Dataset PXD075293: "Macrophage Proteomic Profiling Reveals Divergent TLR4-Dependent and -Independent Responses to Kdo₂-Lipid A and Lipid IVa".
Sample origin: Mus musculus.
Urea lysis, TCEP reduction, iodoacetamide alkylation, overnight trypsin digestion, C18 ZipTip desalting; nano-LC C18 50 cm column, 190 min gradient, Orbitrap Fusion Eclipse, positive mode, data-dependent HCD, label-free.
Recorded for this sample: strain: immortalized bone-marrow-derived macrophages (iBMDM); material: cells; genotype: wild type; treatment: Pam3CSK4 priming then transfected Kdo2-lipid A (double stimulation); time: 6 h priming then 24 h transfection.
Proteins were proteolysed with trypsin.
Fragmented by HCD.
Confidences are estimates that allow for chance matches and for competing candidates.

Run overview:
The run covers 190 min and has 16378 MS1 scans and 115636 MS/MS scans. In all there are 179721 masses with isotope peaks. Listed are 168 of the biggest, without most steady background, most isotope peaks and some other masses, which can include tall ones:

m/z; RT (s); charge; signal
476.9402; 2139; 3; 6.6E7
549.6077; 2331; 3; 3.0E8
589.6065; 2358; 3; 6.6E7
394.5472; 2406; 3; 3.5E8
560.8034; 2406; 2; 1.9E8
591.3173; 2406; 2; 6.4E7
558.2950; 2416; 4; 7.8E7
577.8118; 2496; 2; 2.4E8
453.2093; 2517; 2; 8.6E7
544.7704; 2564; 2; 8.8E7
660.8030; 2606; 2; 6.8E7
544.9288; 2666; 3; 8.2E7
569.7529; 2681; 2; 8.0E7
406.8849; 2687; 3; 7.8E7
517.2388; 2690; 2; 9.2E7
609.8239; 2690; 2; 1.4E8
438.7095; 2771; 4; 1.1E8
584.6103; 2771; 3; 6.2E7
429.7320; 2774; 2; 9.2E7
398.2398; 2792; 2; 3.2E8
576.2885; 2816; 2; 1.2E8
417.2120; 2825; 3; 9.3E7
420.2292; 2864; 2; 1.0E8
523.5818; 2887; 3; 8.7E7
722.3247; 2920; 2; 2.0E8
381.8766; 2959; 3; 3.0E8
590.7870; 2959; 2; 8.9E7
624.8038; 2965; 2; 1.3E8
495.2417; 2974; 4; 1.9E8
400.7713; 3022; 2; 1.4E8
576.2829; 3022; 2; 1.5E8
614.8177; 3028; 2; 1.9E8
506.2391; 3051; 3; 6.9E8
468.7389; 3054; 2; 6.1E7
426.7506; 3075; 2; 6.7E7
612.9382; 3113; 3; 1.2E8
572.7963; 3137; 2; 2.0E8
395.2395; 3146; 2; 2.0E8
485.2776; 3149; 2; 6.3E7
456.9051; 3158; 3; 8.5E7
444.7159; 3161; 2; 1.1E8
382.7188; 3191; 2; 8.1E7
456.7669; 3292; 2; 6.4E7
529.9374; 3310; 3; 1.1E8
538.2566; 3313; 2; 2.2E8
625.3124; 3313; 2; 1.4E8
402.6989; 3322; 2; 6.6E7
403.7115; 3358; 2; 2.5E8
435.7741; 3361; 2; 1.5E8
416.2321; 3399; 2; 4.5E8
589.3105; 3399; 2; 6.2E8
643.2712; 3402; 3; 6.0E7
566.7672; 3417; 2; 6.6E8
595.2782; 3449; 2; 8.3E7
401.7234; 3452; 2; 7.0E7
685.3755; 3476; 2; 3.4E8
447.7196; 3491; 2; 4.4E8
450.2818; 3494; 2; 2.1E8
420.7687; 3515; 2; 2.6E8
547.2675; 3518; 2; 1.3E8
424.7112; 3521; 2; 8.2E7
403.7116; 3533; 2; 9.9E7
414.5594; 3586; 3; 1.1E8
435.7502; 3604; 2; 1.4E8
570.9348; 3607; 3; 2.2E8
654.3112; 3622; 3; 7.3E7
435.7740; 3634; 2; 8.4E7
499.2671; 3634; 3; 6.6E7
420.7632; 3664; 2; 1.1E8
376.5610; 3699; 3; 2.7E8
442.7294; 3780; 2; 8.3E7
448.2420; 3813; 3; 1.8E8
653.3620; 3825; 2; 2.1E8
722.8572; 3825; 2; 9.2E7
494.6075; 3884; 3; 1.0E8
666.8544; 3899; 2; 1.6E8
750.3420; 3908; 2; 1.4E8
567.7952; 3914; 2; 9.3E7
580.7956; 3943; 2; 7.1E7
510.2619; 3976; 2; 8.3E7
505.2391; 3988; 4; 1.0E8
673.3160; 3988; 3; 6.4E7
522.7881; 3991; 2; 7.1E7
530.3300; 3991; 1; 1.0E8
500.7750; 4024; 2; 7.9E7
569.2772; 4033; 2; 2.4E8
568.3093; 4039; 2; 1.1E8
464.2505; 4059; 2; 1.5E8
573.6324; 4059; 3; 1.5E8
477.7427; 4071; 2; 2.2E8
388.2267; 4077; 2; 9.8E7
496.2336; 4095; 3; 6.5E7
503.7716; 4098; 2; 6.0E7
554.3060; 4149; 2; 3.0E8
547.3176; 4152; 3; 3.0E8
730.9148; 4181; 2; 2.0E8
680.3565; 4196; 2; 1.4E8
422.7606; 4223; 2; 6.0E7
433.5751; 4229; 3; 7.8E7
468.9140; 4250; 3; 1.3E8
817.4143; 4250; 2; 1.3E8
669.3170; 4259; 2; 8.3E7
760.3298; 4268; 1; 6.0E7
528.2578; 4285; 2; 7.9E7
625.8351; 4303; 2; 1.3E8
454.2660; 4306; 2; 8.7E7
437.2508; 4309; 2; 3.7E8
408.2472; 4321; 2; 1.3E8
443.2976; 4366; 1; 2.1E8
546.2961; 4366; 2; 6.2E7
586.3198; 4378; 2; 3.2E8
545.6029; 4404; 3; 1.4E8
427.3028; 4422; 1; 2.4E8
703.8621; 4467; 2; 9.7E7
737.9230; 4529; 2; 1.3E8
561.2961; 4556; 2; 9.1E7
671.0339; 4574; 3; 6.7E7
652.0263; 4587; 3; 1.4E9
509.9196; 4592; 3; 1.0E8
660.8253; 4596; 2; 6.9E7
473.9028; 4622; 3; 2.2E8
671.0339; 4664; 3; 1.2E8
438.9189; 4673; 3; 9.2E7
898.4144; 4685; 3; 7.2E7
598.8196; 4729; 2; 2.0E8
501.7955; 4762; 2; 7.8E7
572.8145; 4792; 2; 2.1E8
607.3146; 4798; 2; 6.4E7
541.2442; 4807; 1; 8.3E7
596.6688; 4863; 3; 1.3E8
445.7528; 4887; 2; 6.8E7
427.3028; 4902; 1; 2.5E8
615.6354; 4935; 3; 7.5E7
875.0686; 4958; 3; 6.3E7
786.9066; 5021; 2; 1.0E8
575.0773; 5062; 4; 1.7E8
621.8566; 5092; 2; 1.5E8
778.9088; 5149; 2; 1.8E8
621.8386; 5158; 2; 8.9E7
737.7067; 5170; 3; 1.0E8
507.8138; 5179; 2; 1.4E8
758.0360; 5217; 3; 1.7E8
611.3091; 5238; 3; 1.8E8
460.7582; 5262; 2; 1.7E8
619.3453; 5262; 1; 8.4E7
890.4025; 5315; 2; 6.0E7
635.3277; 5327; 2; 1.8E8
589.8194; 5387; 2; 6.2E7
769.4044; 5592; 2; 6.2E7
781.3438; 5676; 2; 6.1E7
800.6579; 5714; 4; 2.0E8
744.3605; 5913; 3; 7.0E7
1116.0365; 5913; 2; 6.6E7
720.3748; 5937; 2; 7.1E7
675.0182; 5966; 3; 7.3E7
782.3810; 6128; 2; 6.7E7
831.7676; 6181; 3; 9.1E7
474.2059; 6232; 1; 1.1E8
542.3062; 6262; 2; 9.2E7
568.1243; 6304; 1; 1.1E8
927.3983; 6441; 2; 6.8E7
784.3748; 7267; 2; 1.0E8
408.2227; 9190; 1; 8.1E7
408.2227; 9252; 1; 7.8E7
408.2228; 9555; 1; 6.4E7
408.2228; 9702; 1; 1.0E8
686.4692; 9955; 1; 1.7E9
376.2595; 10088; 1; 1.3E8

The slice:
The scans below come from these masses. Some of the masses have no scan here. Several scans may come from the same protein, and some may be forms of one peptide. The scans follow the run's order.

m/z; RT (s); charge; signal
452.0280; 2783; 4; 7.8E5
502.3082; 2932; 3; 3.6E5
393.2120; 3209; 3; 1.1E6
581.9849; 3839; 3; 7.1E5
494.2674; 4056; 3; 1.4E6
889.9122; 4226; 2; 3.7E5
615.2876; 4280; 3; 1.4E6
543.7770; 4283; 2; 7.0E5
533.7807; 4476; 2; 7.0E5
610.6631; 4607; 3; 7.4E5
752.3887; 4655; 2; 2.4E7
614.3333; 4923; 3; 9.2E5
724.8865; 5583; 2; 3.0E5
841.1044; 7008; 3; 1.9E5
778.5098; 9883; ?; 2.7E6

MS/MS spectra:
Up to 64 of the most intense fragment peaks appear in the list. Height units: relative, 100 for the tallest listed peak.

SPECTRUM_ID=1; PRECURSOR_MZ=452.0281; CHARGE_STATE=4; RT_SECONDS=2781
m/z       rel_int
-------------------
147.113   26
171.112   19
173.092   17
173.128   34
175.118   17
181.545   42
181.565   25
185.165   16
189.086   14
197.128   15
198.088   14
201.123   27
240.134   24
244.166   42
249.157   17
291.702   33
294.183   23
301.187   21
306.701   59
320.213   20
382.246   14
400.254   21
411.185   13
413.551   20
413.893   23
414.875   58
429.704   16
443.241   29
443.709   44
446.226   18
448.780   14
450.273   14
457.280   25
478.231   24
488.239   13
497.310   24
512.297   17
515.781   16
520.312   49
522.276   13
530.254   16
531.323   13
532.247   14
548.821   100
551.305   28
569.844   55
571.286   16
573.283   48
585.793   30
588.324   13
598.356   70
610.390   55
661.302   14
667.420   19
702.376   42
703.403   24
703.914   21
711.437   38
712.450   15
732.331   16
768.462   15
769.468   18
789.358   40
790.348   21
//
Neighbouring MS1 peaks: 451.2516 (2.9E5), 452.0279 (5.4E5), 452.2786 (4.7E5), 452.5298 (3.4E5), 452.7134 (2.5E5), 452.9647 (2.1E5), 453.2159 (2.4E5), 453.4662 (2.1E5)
Peptide matches:
1) ATKVPLVAEK[+57.0215]PLKEPK [weak]
2) ATKVPLVAEKPLK[+57.0215]EPK [very weak]
3) ATKVPLVAEKPLKE[+57.0215]PK [very weak]
Source protein: Glycine--tRNA ligase (Gars1, Q9CZD3), if the peptide is right
Explained peaks, taking the likeliest candidate: 147.113 -> y1; 173.092 -> b2; 244.166 -> y2; 249.157 -> b5 2+; 301.187 -> b3; 382.246 -> b4-H2O; 400.254 -> b4; 448.780 -> y7 2+; 497.310 -> b5; 548.821 -> y9 2+; 598.356 -> y10 2+; 610.390 -> b6; 711.437 -> y6

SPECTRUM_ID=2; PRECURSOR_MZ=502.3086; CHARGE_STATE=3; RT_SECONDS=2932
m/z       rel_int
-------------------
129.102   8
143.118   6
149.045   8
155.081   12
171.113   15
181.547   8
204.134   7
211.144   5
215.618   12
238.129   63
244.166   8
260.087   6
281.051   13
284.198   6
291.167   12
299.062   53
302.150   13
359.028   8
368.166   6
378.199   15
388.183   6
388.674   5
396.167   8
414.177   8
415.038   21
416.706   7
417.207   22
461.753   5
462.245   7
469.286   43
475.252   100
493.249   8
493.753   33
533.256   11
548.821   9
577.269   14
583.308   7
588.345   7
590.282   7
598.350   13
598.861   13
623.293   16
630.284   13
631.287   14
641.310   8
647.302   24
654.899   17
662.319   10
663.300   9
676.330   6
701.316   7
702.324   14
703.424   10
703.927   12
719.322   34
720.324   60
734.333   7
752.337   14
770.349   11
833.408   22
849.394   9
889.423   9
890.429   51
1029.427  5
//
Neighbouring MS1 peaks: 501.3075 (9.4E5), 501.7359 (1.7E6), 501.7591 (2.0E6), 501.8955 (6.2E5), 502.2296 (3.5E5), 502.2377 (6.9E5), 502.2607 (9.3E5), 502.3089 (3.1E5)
Peptide matches:
1) VPLVAEKPLK[+57.0215]EPK [very weak]
2) VPLVAEK[+57.0215]PLKEPK [very weak]
3) VPLVAEKPLKE[+57.0215]PK [very weak]
4) VPLVAE[+57.0215]KPLKEPK [very weak]
Source protein: Glycine--tRNA ligase (Gars1, Q9CZD3), if the peptide is right
Explained peaks, taking the likeliest candidate: 129.102 -> y1-H2O; 244.166 -> y2; 469.286 -> y12 3+; 548.821 -> y9 2+; 598.350 -> y10 2+; 654.899 -> y11 2+; 703.424 -> y12 2+; 703.927 -> y12 2+ isotope

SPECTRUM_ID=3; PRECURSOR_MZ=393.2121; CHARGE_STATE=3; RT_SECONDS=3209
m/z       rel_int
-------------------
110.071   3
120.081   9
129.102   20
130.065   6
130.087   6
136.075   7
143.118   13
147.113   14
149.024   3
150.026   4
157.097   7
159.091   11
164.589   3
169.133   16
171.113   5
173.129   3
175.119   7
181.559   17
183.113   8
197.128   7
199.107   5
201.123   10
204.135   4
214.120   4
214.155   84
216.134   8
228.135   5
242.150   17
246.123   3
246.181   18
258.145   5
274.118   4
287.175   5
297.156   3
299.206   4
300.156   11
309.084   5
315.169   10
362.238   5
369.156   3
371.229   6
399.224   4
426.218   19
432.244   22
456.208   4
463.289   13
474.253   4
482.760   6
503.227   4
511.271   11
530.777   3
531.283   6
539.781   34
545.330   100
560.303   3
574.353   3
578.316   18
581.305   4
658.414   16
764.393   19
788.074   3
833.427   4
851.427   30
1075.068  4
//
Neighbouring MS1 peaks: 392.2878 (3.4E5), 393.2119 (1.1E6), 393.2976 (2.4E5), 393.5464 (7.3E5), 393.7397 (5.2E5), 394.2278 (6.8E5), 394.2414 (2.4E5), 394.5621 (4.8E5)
Peptide matches:
1) VGGLSWDTSKK [very strong]
Source protein: Heterogeneous nuclear ribonucleoprotein A/B (Hnrnpab, Q99020)
Explained peaks: 129.102 -> a2; 130.087 -> y1-NH3; 147.113 -> y1; 157.097 -> b2; 159.091 -> imm W; 214.120 -> b3; 228.135 -> internal GGL; 258.145 -> internal GLS; 315.169 -> internal GGLS; 362.238 -> y3; 426.218 -> y7 2+; 463.289 -> y4; 482.760 -> y8 2+; 511.271 -> y9 2+; 530.777 -> y10-H2O 2+; 539.781 -> y10 2+; 560.303 -> y5-H2O; 578.316 -> y5; 764.393 -> y6; 851.427 -> y7

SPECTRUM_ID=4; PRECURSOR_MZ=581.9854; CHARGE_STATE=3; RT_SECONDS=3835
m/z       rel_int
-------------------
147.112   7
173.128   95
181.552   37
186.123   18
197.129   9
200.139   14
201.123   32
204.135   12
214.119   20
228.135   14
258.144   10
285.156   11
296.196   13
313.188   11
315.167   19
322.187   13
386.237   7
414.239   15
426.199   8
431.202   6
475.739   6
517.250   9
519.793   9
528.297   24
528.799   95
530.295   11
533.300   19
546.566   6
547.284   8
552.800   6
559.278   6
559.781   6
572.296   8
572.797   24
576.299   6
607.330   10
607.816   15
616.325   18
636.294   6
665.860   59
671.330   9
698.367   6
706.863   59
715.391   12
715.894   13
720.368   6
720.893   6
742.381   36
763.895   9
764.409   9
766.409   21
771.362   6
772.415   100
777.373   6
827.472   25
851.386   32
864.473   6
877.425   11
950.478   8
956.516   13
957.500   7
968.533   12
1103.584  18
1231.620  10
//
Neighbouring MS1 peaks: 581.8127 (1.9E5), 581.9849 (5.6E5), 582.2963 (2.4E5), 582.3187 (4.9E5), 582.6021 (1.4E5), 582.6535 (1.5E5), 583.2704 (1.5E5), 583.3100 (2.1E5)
Peptide matches:
1) TVNVVQFEPNK[+57.0215]GAVGK [moderate]
Source protein: Glycine--tRNA ligase (Gars1, Q9CZD3), if the peptide is right
Explained peaks: 147.112 -> y1; 173.128 -> a2; 186.123 -> y2-H2O; 200.139 -> internal VQ-CO; 201.123 -> b2; 204.135 -> y2; 214.119 -> internal VN; 228.135 -> internal VQ; 285.156 -> internal GAVG; 313.188 -> internal VNV; 315.167 -> b3; 386.237 -> a4; 414.239 -> b4; 607.816 -> y11-NH3 2+; 616.325 -> y11 2+; 665.860 -> y12 2+; 715.391 -> y13 2+; 715.894 -> y13 2+ isotope; 763.895 -> y14-NH3 2+; 772.415 -> y14 2+; 827.472 -> y8; 956.516 -> y9; 1103.584 -> y10

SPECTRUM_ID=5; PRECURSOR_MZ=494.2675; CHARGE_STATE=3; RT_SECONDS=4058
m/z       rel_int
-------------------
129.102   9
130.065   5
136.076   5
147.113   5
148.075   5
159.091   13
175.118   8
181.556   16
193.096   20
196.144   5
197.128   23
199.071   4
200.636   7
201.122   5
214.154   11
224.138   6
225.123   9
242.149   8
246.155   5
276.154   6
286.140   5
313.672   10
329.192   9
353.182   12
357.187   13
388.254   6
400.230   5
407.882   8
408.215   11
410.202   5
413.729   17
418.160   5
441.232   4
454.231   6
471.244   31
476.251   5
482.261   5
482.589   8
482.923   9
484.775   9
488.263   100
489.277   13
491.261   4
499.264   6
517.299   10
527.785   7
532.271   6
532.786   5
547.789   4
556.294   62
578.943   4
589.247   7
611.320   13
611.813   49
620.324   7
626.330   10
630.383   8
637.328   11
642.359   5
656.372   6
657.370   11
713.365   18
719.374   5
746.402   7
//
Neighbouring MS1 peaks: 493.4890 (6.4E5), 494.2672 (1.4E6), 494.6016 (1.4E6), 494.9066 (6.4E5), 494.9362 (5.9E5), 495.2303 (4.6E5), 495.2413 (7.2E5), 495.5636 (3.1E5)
Peptide matches:
1) QLQGLDLSHNSLR [very strong]
Source protein: Monocyte differentiation antigen CD14 (Cd14, P10810)
Explained peaks: 175.118 -> y1; 201.122 -> internal LS; 214.154 -> a2; 224.138 -> b2-H2O; 225.123 -> b2-NH3; 242.149 -> b2; 286.140 -> internal GLD; 313.672 -> y5 2+; 353.182 -> b3-NH3; 357.187 -> y6 2+; 410.202 -> b4-NH3; 413.729 -> y7 2+; 471.244 -> y8 2+; 488.263 -> precursor-H2O 3+; 489.277 -> y4; 527.785 -> y9 2+; 556.294 -> y10 2+; 611.320 -> y11-H2O 2+; 611.813 -> y11-NH3 2+; 620.324 -> y11 2+; 626.330 -> y5; 637.328 -> b6-H2O; 713.365 -> y6

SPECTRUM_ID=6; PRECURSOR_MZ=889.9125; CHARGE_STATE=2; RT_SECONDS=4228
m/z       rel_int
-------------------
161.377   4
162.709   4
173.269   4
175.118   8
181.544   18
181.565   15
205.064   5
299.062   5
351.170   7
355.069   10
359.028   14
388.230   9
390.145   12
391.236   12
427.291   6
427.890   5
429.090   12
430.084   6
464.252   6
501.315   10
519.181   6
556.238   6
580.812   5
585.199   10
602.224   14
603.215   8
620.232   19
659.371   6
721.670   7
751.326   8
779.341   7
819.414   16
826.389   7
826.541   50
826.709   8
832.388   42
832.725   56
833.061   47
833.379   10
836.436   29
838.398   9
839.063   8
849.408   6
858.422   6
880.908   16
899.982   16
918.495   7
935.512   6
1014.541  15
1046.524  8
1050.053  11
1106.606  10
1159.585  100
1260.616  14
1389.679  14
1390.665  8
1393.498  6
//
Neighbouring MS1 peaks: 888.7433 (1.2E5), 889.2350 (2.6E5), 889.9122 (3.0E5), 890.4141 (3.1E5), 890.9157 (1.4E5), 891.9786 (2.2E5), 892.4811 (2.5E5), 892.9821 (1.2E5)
Peptide matches:
1) NAGM[+15.9949]ETPSGVC[+57.0215]SALAAAR [very strong]
Source protein: Monocyte differentiation antigen CD14 (Cd14, P10810)
Explained peaks: 175.118 -> y1; 388.230 -> y4; 390.145 -> b4; 501.315 -> y5; 519.181 -> b5; 556.238 -> b6-CH4SO; 602.224 -> b6-H2O; 603.215 -> b6-NH3; 620.232 -> b6; 819.414 -> y8; 880.908 -> precursor-H2O 2+; 918.495 -> y9; 1159.585 -> y12; 1260.616 -> y13; 1389.679 -> y14

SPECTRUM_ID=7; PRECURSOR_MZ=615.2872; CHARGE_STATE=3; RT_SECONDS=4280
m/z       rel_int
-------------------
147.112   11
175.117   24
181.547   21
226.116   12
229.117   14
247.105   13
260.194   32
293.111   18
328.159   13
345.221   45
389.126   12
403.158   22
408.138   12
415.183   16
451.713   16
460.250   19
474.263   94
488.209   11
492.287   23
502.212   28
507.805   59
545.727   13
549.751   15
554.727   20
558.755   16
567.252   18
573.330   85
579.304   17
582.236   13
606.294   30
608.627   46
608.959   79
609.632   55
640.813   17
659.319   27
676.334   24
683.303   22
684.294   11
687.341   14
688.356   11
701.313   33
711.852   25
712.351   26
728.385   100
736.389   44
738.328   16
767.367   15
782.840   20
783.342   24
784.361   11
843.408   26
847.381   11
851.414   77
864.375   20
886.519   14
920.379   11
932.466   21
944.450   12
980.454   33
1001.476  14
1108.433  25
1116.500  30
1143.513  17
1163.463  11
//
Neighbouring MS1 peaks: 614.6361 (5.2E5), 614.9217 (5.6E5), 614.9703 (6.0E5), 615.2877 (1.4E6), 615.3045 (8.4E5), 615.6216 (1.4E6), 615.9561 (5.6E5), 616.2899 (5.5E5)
Peptide matches:
1) NKD[+57.0215]QGTYEDYVEGLR [weak]
2) NK[+57.0215]DQGTYEDYVEGLR [very weak]
3) [+57.0215]-NKDQGTYEDYVEGLR [very weak]
Source protein: Myosin light polypeptide 6 (Myl6, Q60605), if the peptide is right
Explained peaks, taking the likeliest candidate: 175.117 -> y1; 226.116 -> b2-NH3; 229.117 -> y4-NH3 2+; 345.221 -> y3; 408.138 -> internal YED; 415.183 -> b3; 474.263 -> y4; 488.209 -> b8-H2O 2+; 545.727 -> b9-H2O 2+; 554.727 -> b9 2+; 573.330 -> y5; 683.303 -> b6-H2O; 684.294 -> b6-NH3; 701.313 -> b6; 736.389 -> y6; 851.414 -> y7; 864.375 -> b7; 980.454 -> y8; 1108.433 -> b9; 1143.513 -> y9

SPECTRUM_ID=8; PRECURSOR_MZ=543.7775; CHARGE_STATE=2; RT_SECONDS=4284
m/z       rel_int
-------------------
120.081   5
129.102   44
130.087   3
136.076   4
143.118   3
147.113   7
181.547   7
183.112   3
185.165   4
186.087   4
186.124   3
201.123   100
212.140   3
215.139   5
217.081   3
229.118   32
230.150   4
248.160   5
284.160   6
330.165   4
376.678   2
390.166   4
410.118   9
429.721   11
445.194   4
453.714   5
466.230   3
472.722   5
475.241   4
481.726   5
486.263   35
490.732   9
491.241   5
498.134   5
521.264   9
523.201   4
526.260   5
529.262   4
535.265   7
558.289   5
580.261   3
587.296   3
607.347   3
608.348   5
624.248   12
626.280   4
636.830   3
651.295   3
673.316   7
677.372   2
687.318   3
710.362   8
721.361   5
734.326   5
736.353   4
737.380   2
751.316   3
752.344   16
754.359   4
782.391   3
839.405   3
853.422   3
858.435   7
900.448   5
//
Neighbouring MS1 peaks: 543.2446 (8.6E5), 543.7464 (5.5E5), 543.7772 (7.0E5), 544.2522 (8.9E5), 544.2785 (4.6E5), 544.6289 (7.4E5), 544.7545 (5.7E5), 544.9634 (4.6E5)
Peptide matches:
1) DLK[+57.0215]DYFTK [moderate]
Source protein: Heterogeneous nuclear ribonucleoprotein A/B (Hnrnpab, Q99020), if the peptide is right
Explained peaks: 120.081 -> imm F; 129.102 -> y1-H2O; 130.087 -> y1-NH3; 136.076 -> imm Y; 147.113 -> y1; 201.123 -> a2; 229.118 -> b2; 230.150 -> y2-H2O; 248.160 -> y2; 429.721 -> y6 2+; 486.263 -> y7 2+; 529.262 -> b4; 535.265 -> precursor-NH3 2+; 558.289 -> y4; 673.316 -> y5; 858.435 -> y6

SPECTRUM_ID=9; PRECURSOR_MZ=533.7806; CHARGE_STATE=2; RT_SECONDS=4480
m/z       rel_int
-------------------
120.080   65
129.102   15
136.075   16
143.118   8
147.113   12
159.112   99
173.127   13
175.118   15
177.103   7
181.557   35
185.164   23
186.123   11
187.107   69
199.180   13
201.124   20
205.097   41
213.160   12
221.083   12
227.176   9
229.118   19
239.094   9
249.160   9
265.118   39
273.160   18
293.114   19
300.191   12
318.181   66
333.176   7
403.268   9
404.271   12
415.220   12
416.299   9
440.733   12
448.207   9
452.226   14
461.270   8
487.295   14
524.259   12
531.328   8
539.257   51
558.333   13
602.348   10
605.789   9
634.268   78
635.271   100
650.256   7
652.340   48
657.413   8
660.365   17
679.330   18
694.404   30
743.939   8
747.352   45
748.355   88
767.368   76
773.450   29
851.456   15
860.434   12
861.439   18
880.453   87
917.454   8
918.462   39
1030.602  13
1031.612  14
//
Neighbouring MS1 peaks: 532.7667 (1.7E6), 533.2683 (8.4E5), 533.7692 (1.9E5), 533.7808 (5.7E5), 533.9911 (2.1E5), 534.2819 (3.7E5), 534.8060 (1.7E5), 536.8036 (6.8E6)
Peptide matches:
1) SVLDLSYNR [very strong]
Source protein: Monocyte differentiation antigen CD14 (Cd14, P10810)
Explained peaks: 136.075 -> imm Y; 159.112 -> a2; 175.118 -> y1; 187.107 -> b2; 300.191 -> b3; 415.220 -> b4; 440.733 -> y7 2+; 452.226 -> y3; 539.257 -> y4; 652.340 -> y5; 767.368 -> y6; 880.453 -> y7

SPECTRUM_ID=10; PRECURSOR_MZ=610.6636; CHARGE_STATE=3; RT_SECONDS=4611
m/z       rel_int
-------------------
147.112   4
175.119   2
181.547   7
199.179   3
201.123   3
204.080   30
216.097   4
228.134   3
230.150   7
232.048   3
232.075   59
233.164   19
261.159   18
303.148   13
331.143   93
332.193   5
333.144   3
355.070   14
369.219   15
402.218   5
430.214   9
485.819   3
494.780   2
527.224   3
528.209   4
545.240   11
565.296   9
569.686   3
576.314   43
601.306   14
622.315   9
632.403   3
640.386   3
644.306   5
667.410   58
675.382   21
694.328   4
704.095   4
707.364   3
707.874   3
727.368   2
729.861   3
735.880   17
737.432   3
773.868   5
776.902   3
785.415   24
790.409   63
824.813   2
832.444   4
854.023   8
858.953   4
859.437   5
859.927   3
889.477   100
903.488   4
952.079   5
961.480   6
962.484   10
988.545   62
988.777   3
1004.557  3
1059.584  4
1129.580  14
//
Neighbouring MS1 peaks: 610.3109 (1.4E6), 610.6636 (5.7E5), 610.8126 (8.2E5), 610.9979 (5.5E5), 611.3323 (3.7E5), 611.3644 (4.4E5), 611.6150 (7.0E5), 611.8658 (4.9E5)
Peptide matches:
1) IFVGGLNPEATEEK[+57.0215]IR [very weak]
2) IFVGGLNPEATE[+57.0215]EKIR [very weak]
3) IFVGGLNPEATEE[+57.0215]KIR [very weak]
Source protein: Heterogeneous nuclear ribonucleoprotein A/B (Hnrnpab, Q99020), if the peptide is right
Explained peaks, taking the likeliest candidate: 175.119 -> y1; 233.164 -> a2; 261.159 -> b2; 565.296 -> y9 2+; 622.315 -> y10 2+; 707.364 -> y12 2+; 727.368 -> y13-NH3 2+; 735.880 -> y13 2+; 776.902 -> y14-NH3 2+; 785.415 -> y14 2+; 832.444 -> y6; 858.953 -> y15 2+; 903.488 -> y7; 1129.580 -> y9

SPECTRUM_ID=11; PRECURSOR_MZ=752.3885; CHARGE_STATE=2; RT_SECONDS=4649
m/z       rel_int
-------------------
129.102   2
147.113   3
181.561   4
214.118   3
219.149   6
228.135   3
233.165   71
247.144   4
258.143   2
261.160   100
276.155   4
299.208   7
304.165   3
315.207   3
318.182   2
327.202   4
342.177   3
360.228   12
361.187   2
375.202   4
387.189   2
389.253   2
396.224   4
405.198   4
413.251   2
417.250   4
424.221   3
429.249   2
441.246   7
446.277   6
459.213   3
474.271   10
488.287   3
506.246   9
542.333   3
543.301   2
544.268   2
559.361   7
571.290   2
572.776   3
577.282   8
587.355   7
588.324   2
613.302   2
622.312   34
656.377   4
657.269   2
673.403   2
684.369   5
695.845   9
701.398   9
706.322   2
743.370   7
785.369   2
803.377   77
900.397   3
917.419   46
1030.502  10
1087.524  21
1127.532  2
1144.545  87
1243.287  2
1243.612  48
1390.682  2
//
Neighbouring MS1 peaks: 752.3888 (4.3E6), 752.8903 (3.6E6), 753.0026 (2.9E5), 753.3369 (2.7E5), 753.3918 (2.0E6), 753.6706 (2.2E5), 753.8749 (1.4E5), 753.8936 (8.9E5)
Peptide matches:
1) IFVGGLNPEATEEK [very strong]
Source protein: Heterogeneous nuclear ribonucleoprotein A/B (Hnrnpab, Q99020)
Explained peaks: 129.102 -> y1-H2O; 147.113 -> y1; 214.118 -> internal VGG; 219.149 -> internal FV-CO; 228.135 -> internal LN; 233.165 -> a2; 247.144 -> internal FV; 258.143 -> y2-H2O; 261.160 -> b2; 276.155 -> y2; 304.165 -> internal FVG; 327.202 -> internal VGGL; 342.177 -> internal GGLN; 360.228 -> b3; 361.187 -> internal FVGG; 387.189 -> y3-H2O; 389.253 -> a4; 405.198 -> y3; 417.250 -> b4; 446.277 -> a5; 459.213 -> y8 2+; 474.271 -> b5; 506.246 -> y4; 544.268 -> y10 2+; 559.361 -> a6; 572.776 -> y11 2+; 577.282 -> y5; 587.355 -> b6; 613.302 -> y12-H2O 2+; 622.312 -> y12 2+; 657.269 -> internal PEATEE; 673.403 -> a7; 684.369 -> b7-NH3; 695.845 -> y13 2+; 701.398 -> b7; 706.322 -> y6; 785.369 -> y7-H2O; 803.377 -> y7; 900.397 -> y8-NH3; 917.419 -> y8; 1030.502 -> y9; 1087.524 -> y10; 1144.545 -> y11; 1243.612 -> y12; 1390.682 -> y13

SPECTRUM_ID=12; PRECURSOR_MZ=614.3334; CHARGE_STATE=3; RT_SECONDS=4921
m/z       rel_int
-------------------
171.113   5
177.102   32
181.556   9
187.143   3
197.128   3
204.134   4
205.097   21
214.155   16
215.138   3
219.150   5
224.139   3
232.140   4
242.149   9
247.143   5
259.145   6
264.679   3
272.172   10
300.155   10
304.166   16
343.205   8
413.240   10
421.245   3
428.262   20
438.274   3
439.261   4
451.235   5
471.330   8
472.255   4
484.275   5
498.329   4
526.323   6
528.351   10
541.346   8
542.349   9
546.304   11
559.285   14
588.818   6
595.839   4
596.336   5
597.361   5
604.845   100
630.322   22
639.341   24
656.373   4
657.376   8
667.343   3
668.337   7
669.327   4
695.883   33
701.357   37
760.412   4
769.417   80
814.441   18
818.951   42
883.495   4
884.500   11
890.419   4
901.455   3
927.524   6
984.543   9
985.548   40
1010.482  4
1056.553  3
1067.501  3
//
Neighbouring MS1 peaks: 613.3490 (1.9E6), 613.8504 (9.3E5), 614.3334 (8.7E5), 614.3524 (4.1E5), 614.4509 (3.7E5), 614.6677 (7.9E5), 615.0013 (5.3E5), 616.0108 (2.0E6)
Peptide matches:
1) GFVFITFKEEDPVK[+57.0215]K [weak]
2) GFVFITFKEEDPVKK[+57.0215] [very weak]
Source protein: Heterogeneous nuclear ribonucleoprotein A/B (Hnrnpab, Q99020), if the peptide is right
Explained peaks, taking the likeliest candidate: 177.102 -> a2; 205.097 -> b2; 264.679 -> y4 2+; 304.166 -> b3; 451.235 -> b4; 528.351 -> y4; 546.304 -> b5-H2O; 588.818 -> y9 2+; 639.341 -> y10 2+; 695.883 -> y11 2+; 760.412 -> y12-H2O 2+; 769.417 -> y12 2+; 818.951 -> y13 2+; 901.455 -> y7

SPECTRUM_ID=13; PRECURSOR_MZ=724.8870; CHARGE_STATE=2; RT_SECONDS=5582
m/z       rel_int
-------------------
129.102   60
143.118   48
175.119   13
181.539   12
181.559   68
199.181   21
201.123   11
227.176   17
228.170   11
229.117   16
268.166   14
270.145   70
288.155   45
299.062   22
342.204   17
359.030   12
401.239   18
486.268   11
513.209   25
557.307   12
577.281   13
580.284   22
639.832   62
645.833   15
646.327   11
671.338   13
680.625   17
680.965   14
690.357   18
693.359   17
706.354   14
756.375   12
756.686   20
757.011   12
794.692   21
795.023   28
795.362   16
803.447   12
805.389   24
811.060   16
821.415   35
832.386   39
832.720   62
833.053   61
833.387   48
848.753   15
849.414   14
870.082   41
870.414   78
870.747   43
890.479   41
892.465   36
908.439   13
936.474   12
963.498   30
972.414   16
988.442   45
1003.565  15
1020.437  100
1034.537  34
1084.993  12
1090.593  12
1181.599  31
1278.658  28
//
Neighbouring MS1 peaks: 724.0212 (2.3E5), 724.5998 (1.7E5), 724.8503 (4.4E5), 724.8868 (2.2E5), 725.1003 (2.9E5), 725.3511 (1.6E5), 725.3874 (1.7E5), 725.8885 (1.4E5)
Peptide matches:
1) [+57.0215]-LPFAAAQIGNSFR [strong]
Source protein: Glycine--tRNA ligase (Gars1, Q9CZD3)
Explained peaks: 143.118 -> a1; 175.119 -> y1; 268.166 -> b2; 486.268 -> b4; 557.307 -> b5; 580.284 -> y5; 639.832 -> y12 2+; 693.359 -> y6; 821.415 -> y7; 892.465 -> y8; 963.498 -> y9; 1034.537 -> y10; 1181.599 -> y11; 1278.658 -> y12

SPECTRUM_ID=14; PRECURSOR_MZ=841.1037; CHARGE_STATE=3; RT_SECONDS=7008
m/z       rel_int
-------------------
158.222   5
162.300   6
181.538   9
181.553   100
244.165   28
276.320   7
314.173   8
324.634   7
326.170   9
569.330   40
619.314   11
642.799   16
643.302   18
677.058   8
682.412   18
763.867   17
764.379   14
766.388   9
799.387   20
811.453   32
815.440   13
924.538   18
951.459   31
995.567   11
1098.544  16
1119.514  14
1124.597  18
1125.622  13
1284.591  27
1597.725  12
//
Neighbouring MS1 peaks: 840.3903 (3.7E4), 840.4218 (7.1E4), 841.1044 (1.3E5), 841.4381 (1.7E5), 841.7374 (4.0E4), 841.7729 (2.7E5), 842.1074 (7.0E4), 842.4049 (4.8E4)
Peptide matches:
1) [+57.0215]-IREYFGQFGEIEAIELPIDPK [very weak]
2) IRE[+57.0215]YFGQFGEIEAIELPIDPK [very weak]
Source protein: Heterogeneous nuclear ribonucleoprotein A/B (Hnrnpab, Q99020), if the peptide is right
Explained peaks, taking the likeliest candidate: 244.165 -> y2; 314.173 -> internal IEA; 326.170 -> internal PID; 569.330 -> y5; 619.314 -> b4; 642.799 -> b10 2+; 643.302 -> b10 2+ isotope; 682.412 -> y6; 763.867 -> b12 2+; 766.388 -> b5; 799.387 -> b13 2+; 811.453 -> y7; 924.538 -> y8; 951.459 -> b7; 995.567 -> y9; 1098.544 -> b8; 1284.591 -> b10

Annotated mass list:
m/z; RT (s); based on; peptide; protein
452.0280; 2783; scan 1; ATKVPLVAEK[+57.0215]PLKEPK (only a guess); Gars1, if the peptide is right
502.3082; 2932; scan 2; VPLVAEKPLK[+57.0215]EPK (only a guess); Gars1, if the peptide is right
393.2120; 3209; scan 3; VGGLSWDTSKK; Hnrnpab
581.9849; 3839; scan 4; TVNVVQFEPNK[+57.0215]GAVGK (uncertain); Gars1, if the peptide is right
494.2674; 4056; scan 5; QLQGLDLSHNSLR; Cd14
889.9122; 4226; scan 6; NAGM[+15.9949]ETPSGVC[+57.0215]SALAAAR; Cd14
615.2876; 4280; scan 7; NKD[+57.0215]QGTYEDYVEGLR (only a guess); Myl6, if the peptide is right
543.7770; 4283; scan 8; DLK[+57.0215]DYFTK (uncertain); Hnrnpab, if the peptide is right
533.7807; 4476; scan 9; SVLDLSYNR; Cd14
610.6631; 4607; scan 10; IFVGGLNPEATEEK[+57.0215]IR (only a guess); Hnrnpab, if the peptide is right
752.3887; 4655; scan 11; IFVGGLNPEATEEK; Hnrnpab
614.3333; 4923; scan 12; GFVFITFKEEDPVK[+57.0215]K (only a guess); Hnrnpab, if the peptide is right
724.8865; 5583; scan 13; [+57.0215]-LPFAAAQIGNSFR; Gars1
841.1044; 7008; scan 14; [+57.0215]-IREYFGQFGEIEAIELPIDPK (only a guess); Hnrnpab, if the peptide is right
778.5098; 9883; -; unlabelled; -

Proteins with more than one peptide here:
- Scans 3 and 11: 2 peptides of Heterogeneous nuclear ribonucleoprotein A/B (Hnrnpab, Q99020). These scans cover residues 79-89 and 161-174 of its 285 residues. Scans 8, 10, 12 and 14 may belong here too.
- Scans 5, 6 and 9: 3 peptides of Monocyte differentiation antigen CD14 (Cd14, P10810). These scans cover residues 227-244, 246-258 and 294-302 of its 366 residues.